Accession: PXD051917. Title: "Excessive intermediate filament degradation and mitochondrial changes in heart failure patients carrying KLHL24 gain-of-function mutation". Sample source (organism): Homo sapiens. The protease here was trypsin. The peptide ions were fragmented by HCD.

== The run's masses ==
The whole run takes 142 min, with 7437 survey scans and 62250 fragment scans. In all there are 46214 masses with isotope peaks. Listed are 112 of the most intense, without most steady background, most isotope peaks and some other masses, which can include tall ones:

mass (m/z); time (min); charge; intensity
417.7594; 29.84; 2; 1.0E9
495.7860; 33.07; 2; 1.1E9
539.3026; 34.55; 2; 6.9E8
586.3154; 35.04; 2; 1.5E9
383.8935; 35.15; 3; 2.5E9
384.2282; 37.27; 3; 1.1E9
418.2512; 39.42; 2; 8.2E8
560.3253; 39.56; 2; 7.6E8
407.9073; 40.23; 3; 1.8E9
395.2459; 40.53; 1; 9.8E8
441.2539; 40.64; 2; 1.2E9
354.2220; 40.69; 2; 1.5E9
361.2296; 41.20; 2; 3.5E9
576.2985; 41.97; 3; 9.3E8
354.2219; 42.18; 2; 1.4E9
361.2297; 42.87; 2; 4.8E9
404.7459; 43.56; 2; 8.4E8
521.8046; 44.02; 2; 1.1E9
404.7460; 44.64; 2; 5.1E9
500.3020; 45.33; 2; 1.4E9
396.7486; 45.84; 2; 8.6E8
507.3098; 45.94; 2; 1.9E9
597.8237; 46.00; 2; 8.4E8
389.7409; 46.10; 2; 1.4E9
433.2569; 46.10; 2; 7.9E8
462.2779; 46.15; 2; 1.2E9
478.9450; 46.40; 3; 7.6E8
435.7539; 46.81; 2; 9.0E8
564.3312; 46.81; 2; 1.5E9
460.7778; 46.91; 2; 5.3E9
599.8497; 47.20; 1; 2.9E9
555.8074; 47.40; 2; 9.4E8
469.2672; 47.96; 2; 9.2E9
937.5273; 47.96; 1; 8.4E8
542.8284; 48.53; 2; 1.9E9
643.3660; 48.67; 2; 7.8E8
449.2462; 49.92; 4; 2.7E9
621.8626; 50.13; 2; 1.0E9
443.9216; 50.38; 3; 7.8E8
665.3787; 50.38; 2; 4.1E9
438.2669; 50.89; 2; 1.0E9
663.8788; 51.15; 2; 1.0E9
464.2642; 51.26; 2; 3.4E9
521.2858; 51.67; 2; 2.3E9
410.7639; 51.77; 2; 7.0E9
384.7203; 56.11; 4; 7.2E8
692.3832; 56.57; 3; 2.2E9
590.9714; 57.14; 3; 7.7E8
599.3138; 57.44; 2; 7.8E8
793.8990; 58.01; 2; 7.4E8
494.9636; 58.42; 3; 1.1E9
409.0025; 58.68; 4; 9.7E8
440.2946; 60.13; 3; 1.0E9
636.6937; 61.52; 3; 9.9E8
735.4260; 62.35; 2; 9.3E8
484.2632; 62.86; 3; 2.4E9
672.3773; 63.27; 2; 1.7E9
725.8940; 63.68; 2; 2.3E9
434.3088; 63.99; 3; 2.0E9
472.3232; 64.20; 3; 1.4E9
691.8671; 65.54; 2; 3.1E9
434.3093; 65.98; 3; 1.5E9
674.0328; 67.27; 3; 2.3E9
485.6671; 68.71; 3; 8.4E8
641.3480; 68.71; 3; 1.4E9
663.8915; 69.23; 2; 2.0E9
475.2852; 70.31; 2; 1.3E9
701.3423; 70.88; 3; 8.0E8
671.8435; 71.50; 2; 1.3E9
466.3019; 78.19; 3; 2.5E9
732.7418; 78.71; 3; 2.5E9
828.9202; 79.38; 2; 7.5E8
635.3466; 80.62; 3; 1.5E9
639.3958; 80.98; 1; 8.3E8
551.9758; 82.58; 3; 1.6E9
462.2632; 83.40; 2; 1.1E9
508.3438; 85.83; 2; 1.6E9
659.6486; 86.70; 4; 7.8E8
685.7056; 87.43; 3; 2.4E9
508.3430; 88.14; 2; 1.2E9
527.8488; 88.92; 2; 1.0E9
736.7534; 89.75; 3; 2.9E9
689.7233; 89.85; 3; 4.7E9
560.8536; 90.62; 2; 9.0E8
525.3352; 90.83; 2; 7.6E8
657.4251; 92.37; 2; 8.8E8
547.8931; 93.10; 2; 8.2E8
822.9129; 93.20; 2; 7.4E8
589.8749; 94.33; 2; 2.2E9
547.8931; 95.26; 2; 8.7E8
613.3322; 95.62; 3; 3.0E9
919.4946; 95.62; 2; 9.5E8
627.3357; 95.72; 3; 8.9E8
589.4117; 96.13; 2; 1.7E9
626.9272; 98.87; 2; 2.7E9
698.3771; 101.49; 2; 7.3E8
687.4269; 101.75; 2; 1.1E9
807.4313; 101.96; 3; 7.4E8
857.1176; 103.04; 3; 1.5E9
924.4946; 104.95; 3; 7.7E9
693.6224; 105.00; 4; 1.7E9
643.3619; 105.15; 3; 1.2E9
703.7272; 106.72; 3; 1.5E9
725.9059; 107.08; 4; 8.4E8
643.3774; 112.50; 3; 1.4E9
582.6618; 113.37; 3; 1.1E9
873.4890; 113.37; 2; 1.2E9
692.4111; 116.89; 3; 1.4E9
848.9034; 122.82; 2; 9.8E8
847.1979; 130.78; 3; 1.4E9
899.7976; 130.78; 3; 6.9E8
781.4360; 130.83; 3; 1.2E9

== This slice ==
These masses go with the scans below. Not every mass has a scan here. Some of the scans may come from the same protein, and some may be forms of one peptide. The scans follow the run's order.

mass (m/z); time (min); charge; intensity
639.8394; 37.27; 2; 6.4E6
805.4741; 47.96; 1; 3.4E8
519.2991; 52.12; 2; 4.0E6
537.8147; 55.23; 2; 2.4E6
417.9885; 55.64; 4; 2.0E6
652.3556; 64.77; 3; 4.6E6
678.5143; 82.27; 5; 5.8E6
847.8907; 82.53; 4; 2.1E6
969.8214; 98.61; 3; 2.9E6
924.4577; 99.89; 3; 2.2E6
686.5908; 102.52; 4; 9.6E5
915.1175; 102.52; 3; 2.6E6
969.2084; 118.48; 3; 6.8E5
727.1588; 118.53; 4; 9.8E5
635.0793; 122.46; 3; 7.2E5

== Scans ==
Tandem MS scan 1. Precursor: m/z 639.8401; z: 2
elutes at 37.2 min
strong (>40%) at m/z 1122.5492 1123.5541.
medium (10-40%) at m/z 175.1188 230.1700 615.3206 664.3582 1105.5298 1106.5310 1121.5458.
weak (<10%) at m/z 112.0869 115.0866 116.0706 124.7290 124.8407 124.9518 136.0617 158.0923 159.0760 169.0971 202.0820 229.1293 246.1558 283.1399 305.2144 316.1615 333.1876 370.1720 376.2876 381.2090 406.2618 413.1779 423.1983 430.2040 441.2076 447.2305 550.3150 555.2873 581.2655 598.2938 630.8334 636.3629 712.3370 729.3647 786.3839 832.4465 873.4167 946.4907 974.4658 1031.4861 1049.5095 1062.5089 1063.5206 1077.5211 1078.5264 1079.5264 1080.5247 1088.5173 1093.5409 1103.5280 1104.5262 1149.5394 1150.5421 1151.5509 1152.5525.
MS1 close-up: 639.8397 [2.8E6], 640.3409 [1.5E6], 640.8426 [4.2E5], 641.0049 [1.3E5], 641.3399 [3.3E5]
Hits:
1. [TMTpro]-TSGNPANSAR (0.99)
Protein: CLIP-associating protein 2 (CLASP2, O75122)
Interpreted peaks: [(112.0869, "imm R-NH3"), (158.0923, "y1-NH3"), (175.1188, "y1"), (229.1293, "y2-NH3"), (246.1558, "y2"), (283.1399, "int NPA"), (305.2144, "tag ion"), (316.1615, "y3-NH3"), (333.1876, "y3"), (370.1720, "int PANS"), (406.2618, "b1"), (430.2040, "y4-NH3"), (441.2076, "int PANSA"), (447.2305, "y4"), (550.3150, "b3"), (598.2938, "y6-NH3"), (615.3206, "y6"), (630.8334, "p-H2O++"), (636.3629, "a4"), (664.3582, "b4"), (712.3370, "y7-NH3"), (729.3647, "y7"), (786.3839, "y8"), (832.4465, "b6"), (873.4167, "y9"), (946.4907, "b7")]

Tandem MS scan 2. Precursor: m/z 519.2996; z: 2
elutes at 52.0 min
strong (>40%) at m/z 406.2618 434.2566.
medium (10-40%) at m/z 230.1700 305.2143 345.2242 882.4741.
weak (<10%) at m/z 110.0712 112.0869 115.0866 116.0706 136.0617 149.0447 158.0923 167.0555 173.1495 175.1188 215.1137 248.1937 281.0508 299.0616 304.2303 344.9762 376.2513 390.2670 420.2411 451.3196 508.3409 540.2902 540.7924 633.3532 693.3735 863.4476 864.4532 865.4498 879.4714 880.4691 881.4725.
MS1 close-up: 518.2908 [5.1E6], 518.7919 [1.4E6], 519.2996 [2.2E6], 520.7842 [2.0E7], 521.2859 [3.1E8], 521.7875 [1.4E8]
Hits:
1. [TMTpro]-ATTDLGR (0.85)
2. anything else (0.15)
Protein: Serine/threonine-protein kinase N1 (PKN1, Q16512)
Interpreted peaks: [(112.0869, "imm R-NH3"), (158.0923, "y1-NH3"), (175.1188, "y1"), (215.1137, "y2-NH3"), (305.2143, "tag ion"), (345.2242, "y3"), (376.2513, "b1"), (693.3735, "b4")]

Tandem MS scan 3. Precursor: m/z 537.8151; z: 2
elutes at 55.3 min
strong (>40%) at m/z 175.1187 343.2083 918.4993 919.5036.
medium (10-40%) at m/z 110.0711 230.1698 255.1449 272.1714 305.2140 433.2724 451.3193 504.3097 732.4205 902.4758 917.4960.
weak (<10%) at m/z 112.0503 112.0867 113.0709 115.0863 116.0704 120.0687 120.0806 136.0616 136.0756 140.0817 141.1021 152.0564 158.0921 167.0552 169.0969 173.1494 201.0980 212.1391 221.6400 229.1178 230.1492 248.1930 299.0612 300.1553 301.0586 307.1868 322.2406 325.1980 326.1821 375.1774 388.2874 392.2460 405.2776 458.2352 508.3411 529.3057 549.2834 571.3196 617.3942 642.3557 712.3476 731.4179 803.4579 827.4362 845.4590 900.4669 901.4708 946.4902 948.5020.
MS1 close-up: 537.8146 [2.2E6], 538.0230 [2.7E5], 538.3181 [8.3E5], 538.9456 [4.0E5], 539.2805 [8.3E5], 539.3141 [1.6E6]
Hits:
1. [TMTpro]-QALDAPR (0.99)
Protein: Mitochondrial potassium channel ATP-binding subunit (ABCB8, Q9NUT2)
Interpreted peaks: [(112.0867, "imm R-NH3"), (141.1021, "int AP-CO"), (158.0921, "y1-NH3"), (169.0969, "int AP"), (175.1187, "y1"), (229.1178, "int LD"), (255.1449, "y2-NH3"), (272.1714, "y2"), (300.1553, "int ALD"), (305.2140, "tag ion"), (325.1980, "y3-H2O"), (326.1821, "y3-NH3"), (343.2083, "y3"), (405.2776, "a1"), (433.2724, "b1"), (458.2352, "y4"), (504.3097, "b2"), (529.3057, "p-NH3++"), (571.3196, "y5"), (617.3942, "b3"), (642.3557, "y6"), (732.4205, "b4"), (803.4579, "b5")]

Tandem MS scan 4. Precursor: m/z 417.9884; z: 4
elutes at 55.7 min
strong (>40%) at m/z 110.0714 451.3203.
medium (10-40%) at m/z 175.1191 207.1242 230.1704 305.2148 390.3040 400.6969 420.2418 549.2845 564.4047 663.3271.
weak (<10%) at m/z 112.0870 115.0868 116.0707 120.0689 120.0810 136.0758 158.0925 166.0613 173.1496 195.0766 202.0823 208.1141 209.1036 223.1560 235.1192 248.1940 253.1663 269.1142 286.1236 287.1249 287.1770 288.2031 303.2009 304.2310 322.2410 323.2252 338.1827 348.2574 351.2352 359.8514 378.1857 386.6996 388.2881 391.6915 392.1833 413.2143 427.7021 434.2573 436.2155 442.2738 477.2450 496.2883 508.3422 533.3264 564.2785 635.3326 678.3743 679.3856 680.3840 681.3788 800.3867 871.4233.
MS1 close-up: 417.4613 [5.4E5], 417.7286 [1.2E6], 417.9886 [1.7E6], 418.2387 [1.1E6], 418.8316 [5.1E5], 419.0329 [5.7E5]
Hits:
1. [TMTpro]-EDNHAPHLK[TMTpro] (0.99)
Protein: Myotubularin-related protein 13 (SBF2, Q86WG5)
Interpreted peaks: [(110.0714, "imm H"), (207.1242, "int PH-CO"), (209.1036, "int HA"), (235.1192, "int PH"), (305.2148, "tag ion"), (351.2352, "y3++"), (391.6915, "b4-H2O++"), (392.1833, "b4-NH3++"), (400.6969, "b4++"), (427.7021, "b5-NH3++"), (434.2573, "b1"), (436.2155, "b5++"), (451.3203, "y1"), (549.2845, "b2"), (564.4047, "y2"), (635.3326, "a3"), (663.3271, "b3"), (800.3867, "b4"), (871.4233, "b5")]

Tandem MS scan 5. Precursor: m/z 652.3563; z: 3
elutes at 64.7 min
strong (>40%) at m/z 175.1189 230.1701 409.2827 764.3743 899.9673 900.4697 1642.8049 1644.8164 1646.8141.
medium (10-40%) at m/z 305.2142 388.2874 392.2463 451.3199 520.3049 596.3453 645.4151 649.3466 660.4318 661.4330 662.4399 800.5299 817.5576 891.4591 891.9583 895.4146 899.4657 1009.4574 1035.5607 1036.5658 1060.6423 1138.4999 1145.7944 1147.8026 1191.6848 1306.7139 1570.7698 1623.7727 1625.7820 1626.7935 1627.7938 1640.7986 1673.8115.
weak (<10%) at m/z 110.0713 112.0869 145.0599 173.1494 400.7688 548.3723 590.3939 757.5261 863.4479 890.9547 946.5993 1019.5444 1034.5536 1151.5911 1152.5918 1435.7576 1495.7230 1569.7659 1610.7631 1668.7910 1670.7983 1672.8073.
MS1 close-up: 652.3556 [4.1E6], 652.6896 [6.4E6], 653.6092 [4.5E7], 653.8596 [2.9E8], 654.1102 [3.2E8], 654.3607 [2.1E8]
Hits:
1. [TMTpro]-SQEDMNEPLK[TMTpro]R (0.99)
Protein: CLIP-associating protein 2 (CLASP2, O75122)
Interpreted peaks: [(112.0869, "imm R-NH3"), (175.1189, "y1"), (305.2142, "tag ion"), (392.2463, "b1"), (400.7688, "y4-NH3++"), (409.2827, "y4++"), (520.3049, "b2"), (590.3939, "y2-NH3"), (596.3453, "y7++"), (649.3466, "b3"), (764.3743, "b4"), (800.5299, "y4-NH3"), (817.5576, "y4"), (895.4146, "b5"), (946.5993, "y5"), (1009.4574, "b6"), (1060.6423, "y6"), (1138.4999, "b7"), (1191.6848, "y7"), (1306.7139, "y8"), (1435.7576, "y9")]

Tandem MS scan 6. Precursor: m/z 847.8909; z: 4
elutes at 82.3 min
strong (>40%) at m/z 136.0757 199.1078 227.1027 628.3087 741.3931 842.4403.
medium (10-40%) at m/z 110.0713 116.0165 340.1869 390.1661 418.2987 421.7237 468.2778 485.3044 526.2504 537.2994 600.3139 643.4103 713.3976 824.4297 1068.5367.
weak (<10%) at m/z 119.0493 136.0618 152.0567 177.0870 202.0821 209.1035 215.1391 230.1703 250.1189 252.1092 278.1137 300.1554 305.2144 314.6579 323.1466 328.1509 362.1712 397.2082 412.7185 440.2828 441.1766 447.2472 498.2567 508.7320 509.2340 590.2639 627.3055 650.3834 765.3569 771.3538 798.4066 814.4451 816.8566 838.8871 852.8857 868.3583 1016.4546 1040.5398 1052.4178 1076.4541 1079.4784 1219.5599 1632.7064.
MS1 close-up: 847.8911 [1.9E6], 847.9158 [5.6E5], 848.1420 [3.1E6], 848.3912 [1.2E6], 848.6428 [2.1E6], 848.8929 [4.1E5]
Hits:
1. [TMTpro]-YC[Carbamidomethyl]LTPEYPELGEPAHNHHAHNYYNSA (0.90)
Protein: Calponin-1 (CNN1, P51911)
Interpreted peaks: [(110.0713, "imm H"), (136.0757, "imm Y"), (177.0870, "y2"), (199.1078, "int TP"), (202.0821, "int NS"), (209.1035, "int AH"), (215.1391, "int LT"), (227.1027, "int PE"), (250.1189, "int NY-CO"), (252.1092, "int HN"), (278.1137, "int NY"), (300.1554, "int ELG"), (305.2144, "tag ion"), (323.1466, "int AHN"), (328.1509, "int TPE"), (340.1869, "int PEL"), (390.1661, "int PEY"), (397.2082, "int PELG"), (440.2828, "a1"), (441.1766, "int NYY"), (468.2778, "b1"), (526.2504, "int PELGE"), (600.3139, "a2"), (628.3087, "b2"), (713.3976, "a3"), (741.3931, "b3"), (814.4451, "a4"), (816.8566, "y14++"), (824.4297, "b4-H2O"), (842.4403, "b4"), (868.3583, "y7"), (1040.5398, "a6"), (1068.5367, "b6"), (1076.4541, "y9"), (1079.4784, "y19++"), (1632.7064, "y14")]

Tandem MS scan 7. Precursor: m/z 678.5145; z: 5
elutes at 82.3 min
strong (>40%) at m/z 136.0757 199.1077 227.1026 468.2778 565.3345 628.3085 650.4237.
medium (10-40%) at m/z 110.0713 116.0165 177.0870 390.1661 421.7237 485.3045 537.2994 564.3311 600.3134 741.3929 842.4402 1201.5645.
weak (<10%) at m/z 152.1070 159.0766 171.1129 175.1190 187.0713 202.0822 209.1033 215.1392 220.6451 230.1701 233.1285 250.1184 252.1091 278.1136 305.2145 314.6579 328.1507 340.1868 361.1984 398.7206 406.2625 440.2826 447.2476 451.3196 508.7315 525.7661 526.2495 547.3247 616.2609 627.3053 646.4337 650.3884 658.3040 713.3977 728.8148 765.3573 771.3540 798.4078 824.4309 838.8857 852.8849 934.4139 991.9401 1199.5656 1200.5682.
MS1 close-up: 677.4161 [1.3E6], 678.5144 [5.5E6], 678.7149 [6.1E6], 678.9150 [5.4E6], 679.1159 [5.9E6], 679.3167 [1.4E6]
Same neutral mass as scan 6, at another charge and at about the same time. The peaks in common include that scan's b1, b2, b3, b4 and y2.
Hits:
1. [TMTpro]-YC[Carbamidomethyl]LTPEYPELGEPAHNHHAHNYYNSA (0.60)
2. anything else (0.40)
Protein: Calponin-1 (CNN1, P51911), if the peptide is right
Interpreted peaks: [(110.0713, "imm H"), (136.0757, "imm Y"), (159.0766, "y2-H2O"), (177.0870, "y2"), (305.2145, "tag ion"), (328.1507, "int TPE"), (340.1868, "int PEL"), (390.1661, "int PEY"), (440.2826, "a1"), (468.2778, "b1"), (526.2495, "int PELGE"), (600.3134, "a2"), (616.2609, "int PEYPE"), (628.3085, "b2"), (713.3977, "a3"), (741.3929, "b3"), (824.4309, "b4-H2O"), (842.4402, "b4")]

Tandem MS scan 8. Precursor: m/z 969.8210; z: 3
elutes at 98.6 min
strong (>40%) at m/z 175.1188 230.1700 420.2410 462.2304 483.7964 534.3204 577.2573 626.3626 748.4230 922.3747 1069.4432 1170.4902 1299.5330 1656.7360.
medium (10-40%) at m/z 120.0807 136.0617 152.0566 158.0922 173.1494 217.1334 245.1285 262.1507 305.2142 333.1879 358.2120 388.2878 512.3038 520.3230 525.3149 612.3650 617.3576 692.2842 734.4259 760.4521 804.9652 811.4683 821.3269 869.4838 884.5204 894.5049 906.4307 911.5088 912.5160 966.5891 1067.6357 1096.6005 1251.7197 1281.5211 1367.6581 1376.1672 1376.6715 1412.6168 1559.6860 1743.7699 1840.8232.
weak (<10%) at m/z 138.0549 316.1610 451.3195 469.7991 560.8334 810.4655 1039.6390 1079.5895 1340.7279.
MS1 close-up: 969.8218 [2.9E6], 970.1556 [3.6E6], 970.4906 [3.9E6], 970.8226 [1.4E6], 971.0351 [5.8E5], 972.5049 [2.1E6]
Hits:
1. [TMTpro]-DK[TMTpro]NTPSPFIETFTEDDEASR (0.99)
Protein: Glutamate--cysteine ligase catalytic subunit (GCLC, P48506)
Interpreted peaks: [(120.0807, "imm F"), (158.0922, "y1-NH3"), (175.1188, "y1"), (217.1334, "int PF-CO"), (245.1285, "int PF"), (262.1507, "y2"), (305.2142, "tag ion"), (316.1610, "y3-NH3"), (333.1879, "y3"), (358.2120, "int PFI"), (420.2410, "b1"), (462.2304, "y4"), (483.7964, "b3++"), (525.3149, "b4-H2O++"), (534.3204, "b4++"), (577.2573, "y5"), (617.3576, "b6-H2O++"), (626.3626, "b6++"), (692.2842, "y6"), (748.4230, "b8++"), (804.9652, "b9++"), (821.3269, "y7"), (869.4838, "b10++"), (922.3747, "y8"), (966.5891, "b3"), (1039.6390, "a4"), (1067.6357, "b4"), (1069.4432, "y9"), (1170.4902, "y10"), (1251.7197, "b6"), (1281.5211, "y11-H2O"), (1299.5330, "y11"), (1412.6168, "y12"), (1559.6860, "y13"), (1656.7360, "y14"), (1743.7699, "y15"), (1840.8232, "y16")]

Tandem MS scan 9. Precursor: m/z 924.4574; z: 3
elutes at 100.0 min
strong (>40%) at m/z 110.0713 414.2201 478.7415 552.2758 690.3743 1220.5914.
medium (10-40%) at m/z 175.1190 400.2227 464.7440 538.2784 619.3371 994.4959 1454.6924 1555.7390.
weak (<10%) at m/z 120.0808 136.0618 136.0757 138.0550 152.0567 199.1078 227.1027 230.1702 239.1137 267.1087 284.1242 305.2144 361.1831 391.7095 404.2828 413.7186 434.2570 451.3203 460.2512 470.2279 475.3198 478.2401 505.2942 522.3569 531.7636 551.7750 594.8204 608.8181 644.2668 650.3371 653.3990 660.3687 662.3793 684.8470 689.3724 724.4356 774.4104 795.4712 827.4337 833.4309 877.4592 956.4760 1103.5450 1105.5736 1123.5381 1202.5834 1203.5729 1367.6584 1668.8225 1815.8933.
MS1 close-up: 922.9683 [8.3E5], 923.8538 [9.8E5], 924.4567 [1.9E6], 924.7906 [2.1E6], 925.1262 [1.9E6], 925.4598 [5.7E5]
Hits:
1. [TMTpro]-EANAHEFITSFPEGYNTVVGER (0.99)
Protein: Mitochondrial potassium channel ATP-binding subunit (ABCB8, Q9NUT2)
Interpreted peaks: [(110.0713, "imm H"), (120.0808, "imm F"), (136.0757, "imm Y"), (175.1190, "y1"), (199.1078, "int PE-CO"), (227.1027, "int PE"), (239.1137, "int HE-CO"), (267.1087, "int HE"), (284.1242, "int PEG"), (305.2144, "tag ion"), (361.1831, "y3"), (414.2201, "b5++"), (434.2570, "b1"), (460.2512, "y4"), (470.2279, "b6-NH3++"), (478.7415, "b6++"), (505.2942, "b2"), (552.2758, "b7++"), (608.8181, "b8++"), (619.3371, "b3"), (650.3371, "b9-H2O++"), (660.3687, "y6"), (662.3793, "a4"), (690.3743, "b4"), (774.4104, "y7"), (827.4337, "b5"), (956.4760, "b6"), (994.4959, "y9"), (1103.5450, "b7"), (1123.5381, "y10"), (1202.5834, "y11-H2O"), (1203.5729, "y11-NH3"), (1220.5914, "y11"), (1367.6584, "y12"), (1454.6924, "y13"), (1555.7390, "y14"), (1668.8225, "y15"), (1815.8933, "y16")]
Probable second peptide in the scan: [TMTpro]-VTGEADVEFATHEDAVAAMAK[TMTpro] [z=3] - y1 451.3203, y2 522.3569, y3 653.3990, y4 724.4356, y5 795.4712, b6 877.4592, b8 1105.5736

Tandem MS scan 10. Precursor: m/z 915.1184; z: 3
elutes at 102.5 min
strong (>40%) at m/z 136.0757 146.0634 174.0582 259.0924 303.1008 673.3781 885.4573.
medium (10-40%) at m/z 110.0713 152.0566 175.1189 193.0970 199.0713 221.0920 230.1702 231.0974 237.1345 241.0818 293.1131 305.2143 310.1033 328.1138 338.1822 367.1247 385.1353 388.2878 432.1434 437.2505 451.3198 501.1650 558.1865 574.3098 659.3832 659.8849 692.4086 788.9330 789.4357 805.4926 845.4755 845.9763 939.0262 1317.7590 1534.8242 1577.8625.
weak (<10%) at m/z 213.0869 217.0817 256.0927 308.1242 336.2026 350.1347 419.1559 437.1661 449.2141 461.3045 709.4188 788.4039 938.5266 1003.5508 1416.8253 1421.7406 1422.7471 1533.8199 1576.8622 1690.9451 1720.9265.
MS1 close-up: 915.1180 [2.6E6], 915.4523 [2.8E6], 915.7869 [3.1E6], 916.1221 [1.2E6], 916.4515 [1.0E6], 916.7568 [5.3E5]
Hits:
1. [Acetyl]-MEESGYESVLC[Carbamidomethyl]VK[TMTpro]PDVHVYR (0.99)
Protein: Adaptin ear-binding coat-associated protein 2 (NECAP2, Q9NVZ3)
Interpreted peaks: [(110.0713, "imm H"), (136.0757, "imm Y"), (146.0634, "a1"), (174.0582, "b1"), (175.1189, "y1"), (193.0970, "int GY-CO"), (199.0713, "int ES-H2O"), (213.0869, "int PD"), (217.0817, "int ES"), (221.0920, "int GY"), (231.0974, "int EE-CO"), (237.1345, "int VH"), (241.0818, "int EE-H2O"), (259.0924, "int EE"), (293.1131, "int YE"), (303.1008, "b2"), (305.2143, "tag ion"), (308.1242, "int SGY"), (336.2026, "int VHV"), (338.1822, "y2"), (350.1347, "int GYE"), (432.1434, "b3"), (437.1661, "int ESGY"), (437.2505, "y3"), (449.2141, "int PDVH"), (501.1650, "b4-H2O"), (558.1865, "b5-H2O"), (574.3098, "y4"), (659.3832, "y8++"), (659.8849, "y8++ isotope"), (673.3781, "y5"), (692.4086, "int C[Carbamidomethyl]VK[TMTpro]"), (788.4039, "y6"), (788.9330, "y10++"), (789.4357, "y10++ isotope"), (805.4926, "int LC[Carbamidomethyl]VK[TMTpro]"), (845.4755, "y11++"), (845.9763, "y11++ isotope"), (885.4573, "y7"), (938.5266, "y13++"), (939.0262, "y13++ isotope"), (1317.7590, "y8"), (1416.8253, "y9"), (1576.8622, "y10"), (1577.8625, "y10 isotope")]

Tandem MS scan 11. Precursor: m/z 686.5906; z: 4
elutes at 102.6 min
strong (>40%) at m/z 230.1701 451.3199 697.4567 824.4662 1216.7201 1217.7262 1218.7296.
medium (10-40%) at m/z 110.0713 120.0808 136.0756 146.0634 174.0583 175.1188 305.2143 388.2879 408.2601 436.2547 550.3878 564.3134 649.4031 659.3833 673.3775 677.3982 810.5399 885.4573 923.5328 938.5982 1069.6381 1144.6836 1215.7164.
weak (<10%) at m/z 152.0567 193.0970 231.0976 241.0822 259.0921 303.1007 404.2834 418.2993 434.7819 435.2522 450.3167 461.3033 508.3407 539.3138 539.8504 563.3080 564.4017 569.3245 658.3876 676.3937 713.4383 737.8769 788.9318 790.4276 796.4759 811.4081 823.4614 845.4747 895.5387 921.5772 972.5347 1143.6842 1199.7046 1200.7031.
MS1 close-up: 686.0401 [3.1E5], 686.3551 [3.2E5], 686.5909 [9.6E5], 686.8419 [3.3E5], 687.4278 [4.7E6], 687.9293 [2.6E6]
Same neutral mass as scan 10, at another charge and at about the same time. Recurring here: scan 10's b1, b2, y1, y5, y7, y8++, y10++ and y11++.
Hits:
1. [Acetyl]-MEESGYESVLC[Carbamidomethyl]VK[TMTpro]PDVHVYR (0.90)
Protein: Adaptin ear-binding coat-associated protein 2 (NECAP2, Q9NVZ3)
Interpreted peaks: [(110.0713, "imm H"), (136.0756, "imm Y"), (146.0634, "a1"), (174.0583, "b1"), (175.1188, "y1"), (303.1007, "b2"), (305.2143, "tag ion"), (659.3833, "y8++"), (673.3775, "y5"), (788.9318, "y10++"), (845.4747, "y11++"), (885.4573, "y7")]

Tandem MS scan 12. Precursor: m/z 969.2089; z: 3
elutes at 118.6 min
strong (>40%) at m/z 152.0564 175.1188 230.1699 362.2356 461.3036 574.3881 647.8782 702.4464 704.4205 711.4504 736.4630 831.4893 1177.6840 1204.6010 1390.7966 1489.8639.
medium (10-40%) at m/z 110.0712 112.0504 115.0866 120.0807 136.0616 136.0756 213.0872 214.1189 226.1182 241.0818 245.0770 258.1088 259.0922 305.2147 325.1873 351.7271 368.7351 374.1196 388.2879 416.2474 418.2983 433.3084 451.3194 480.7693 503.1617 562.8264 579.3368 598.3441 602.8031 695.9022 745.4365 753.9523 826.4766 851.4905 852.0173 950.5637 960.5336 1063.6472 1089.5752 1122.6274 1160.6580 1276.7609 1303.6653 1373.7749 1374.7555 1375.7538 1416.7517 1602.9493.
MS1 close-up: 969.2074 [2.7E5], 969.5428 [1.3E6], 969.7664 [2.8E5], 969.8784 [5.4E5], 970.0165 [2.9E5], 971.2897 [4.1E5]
Hits:
1. [TMTpro]-GVLQEEEDVLVNVNLVDK[TMTpro]ER (0.99)
Protein: U4/U6.U5 tri-snRNP-associated protein 1 (SART1, O43290)
Interpreted peaks: [(175.1188, "y1"), (214.1189, "int VN"), (241.0818, "int EE-H2O"), (245.0770, "int ED"), (258.1088, "int QE"), (259.0922, "int EE"), (305.2147, "tag ion"), (362.2356, "b1"), (368.7351, "y3++"), (374.1196, "int EED"), (433.3084, "a2"), (461.3036, "b2"), (503.1617, "int EEED"), (574.3881, "b3"), (695.9022, "y9++"), (702.4464, "b4"), (736.4630, "y3"), (745.4365, "y10++"), (831.4893, "b5"), (851.4905, "y4"), (950.5637, "y5"), (960.5336, "b6"), (1063.6472, "y6"), (1089.5752, "b7"), (1160.6580, "y7-NH3"), (1177.6840, "y7"), (1204.6010, "b8"), (1276.7609, "y8"), (1303.6653, "b9"), (1373.7749, "y9-NH3"), (1390.7966, "y9"), (1416.7517, "b10"), (1489.8639, "y10"), (1602.9493, "y11")]

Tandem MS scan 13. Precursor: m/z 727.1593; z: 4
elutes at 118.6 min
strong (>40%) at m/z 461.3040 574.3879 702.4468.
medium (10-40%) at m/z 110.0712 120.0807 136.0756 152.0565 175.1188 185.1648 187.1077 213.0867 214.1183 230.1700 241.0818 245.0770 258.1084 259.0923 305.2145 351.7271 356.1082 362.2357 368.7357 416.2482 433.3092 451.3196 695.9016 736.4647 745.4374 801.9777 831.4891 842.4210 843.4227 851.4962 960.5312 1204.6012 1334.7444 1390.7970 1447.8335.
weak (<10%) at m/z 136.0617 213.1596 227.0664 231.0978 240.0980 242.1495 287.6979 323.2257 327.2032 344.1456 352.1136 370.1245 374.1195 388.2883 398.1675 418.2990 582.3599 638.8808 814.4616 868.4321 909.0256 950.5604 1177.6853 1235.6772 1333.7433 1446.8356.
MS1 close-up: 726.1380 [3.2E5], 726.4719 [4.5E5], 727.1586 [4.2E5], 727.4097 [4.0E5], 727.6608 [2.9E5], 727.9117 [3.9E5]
The same neutral mass as scan 12, in a different charge state and at about the same time. The peaks in common include scan 12's y3, y3++, y4, y5, y7, y9, y9++ and y10++.
Hits:
1. [TMTpro]-GVLQEEEDVLVNVNLVDK[TMTpro]ER (0.99)
Protein: U4/U6.U5 tri-snRNP-associated protein 1 (SART1, O43290)
Interpreted peaks: [(175.1188, "y1"), (185.1648, "int VL-CO"), (213.1596, "int VL"), (214.1183, "int VN"), (227.0664, "int ED-H2O"), (231.0978, "int EE-CO"), (240.0980, "int QE-H2O"), (241.0818, "int EE-H2O"), (242.1495, "int LQ"), (245.0770, "int ED"), (258.1084, "int QE"), (259.0923, "int EE"), (305.2145, "tag ion"), (327.2032, "int LVN"), (344.1456, "int EDV"), (356.1082, "int EED-H2O"), (362.2357, "b1"), (368.7357, "y3++"), (374.1195, "int EED"), (433.3092, "a2"), (461.3040, "b2"), (574.3879, "b3"), (638.8808, "y8++"), (695.9016, "y9++"), (702.4468, "b4"), (736.4647, "y3"), (745.4374, "y10++"), (801.9777, "y11++"), (814.4616, "b5-NH3"), (831.4891, "b5"), (851.4962, "y4"), (909.0256, "y13++"), (950.5604, "y5"), (960.5312, "b6"), (1177.6853, "y7"), (1204.6012, "b8"), (1390.7970, "y9")]

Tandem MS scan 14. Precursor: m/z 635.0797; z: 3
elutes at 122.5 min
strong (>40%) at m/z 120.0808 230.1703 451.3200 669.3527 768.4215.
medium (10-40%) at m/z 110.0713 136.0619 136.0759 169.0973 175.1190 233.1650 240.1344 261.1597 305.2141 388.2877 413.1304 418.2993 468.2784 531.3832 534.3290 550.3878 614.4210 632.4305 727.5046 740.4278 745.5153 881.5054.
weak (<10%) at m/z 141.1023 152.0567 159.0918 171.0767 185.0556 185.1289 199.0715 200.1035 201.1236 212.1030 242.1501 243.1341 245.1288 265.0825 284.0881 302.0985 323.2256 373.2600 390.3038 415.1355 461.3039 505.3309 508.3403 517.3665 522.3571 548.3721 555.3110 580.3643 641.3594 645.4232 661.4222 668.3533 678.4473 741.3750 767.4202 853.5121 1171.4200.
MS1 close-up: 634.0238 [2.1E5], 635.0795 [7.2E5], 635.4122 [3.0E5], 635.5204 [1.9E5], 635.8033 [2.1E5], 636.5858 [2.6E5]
Hits:
1. [TMTpro]-IITIPAALQQVK[TMTpro] (0.99)
Protein: DNA polymerase epsilon catalytic subunit A (POLE, Q07864)
Interpreted peaks: [(240.1344, "int PAA"), (305.2141, "tag ion"), (390.3038, "a1"), (418.2993, "b1"), (451.3200, "y1"), (531.3832, "b2"), (550.3878, "y2"), (614.4210, "b3-H2O"), (632.4305, "b3"), (661.4222, "y3-NH3"), (678.4473, "y3"), (727.5046, "b4-H2O"), (745.5153, "b4")]

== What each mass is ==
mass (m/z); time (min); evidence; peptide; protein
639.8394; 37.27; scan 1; [TMTpro]-TSGNPANSAR; CLASP2
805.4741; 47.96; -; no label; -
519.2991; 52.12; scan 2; [TMTpro]-ATTDLGR; PKN1
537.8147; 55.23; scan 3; [TMTpro]-QALDAPR; ABCB8
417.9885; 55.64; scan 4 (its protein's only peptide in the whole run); [TMTpro]-EDNHAPHLK[TMTpro]; SBF2 (rests on one peptide)
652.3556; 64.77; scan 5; [TMTpro]-SQEDMNEPLK[TMTpro]R; CLASP2
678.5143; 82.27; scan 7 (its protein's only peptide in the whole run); [TMTpro]-YC[Carbamidomethyl]LTPEYPELGEPAHNHHAHNYYNSA (uncertain); CNN1, if the peptide is right (rests on one peptide)
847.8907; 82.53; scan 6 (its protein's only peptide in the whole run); [TMTpro]-YC[Carbamidomethyl]LTPEYPELGEPAHNHHAHNYYNSA; CNN1 (rests on one peptide)
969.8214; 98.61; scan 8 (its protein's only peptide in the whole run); [TMTpro]-DK[TMTpro]NTPSPFIETFTEDDEASR; GCLC (rests on one peptide)
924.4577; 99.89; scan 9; [TMTpro]-EANAHEFITSFPEGYNTVVGER; ABCB8
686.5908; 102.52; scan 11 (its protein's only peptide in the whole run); [Acetyl]-MEESGYESVLC[Carbamidomethyl]VK[TMTpro]PDVHVYR; NECAP2 (rests on one peptide)
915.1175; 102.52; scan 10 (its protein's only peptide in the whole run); [Acetyl]-MEESGYESVLC[Carbamidomethyl]VK[TMTpro]PDVHVYR; NECAP2 (rests on one peptide)
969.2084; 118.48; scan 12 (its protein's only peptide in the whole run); [TMTpro]-GVLQEEEDVLVNVNLVDK[TMTpro]ER; SART1 (rests on one peptide)
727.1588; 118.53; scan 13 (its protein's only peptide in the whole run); [TMTpro]-GVLQEEEDVLVNVNLVDK[TMTpro]ER; SART1 (rests on one peptide)
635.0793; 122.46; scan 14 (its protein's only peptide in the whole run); [TMTpro]-IITIPAALQQVK[TMTpro]; POLE (rests on one peptide)

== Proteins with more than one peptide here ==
- Scans 1 and 5: 2 peptides of CLIP-associating protein 2 (CLASP2, O75122). These scans cover residues 34-43 and 955-965 of its 1294 residues.
- Scans 3 and 9: 2 peptides of Mitochondrial potassium channel ATP-binding subunit (ABCB8, Q9NUT2). These scans cover residues 587-608 and 710-716 of its 735 residues.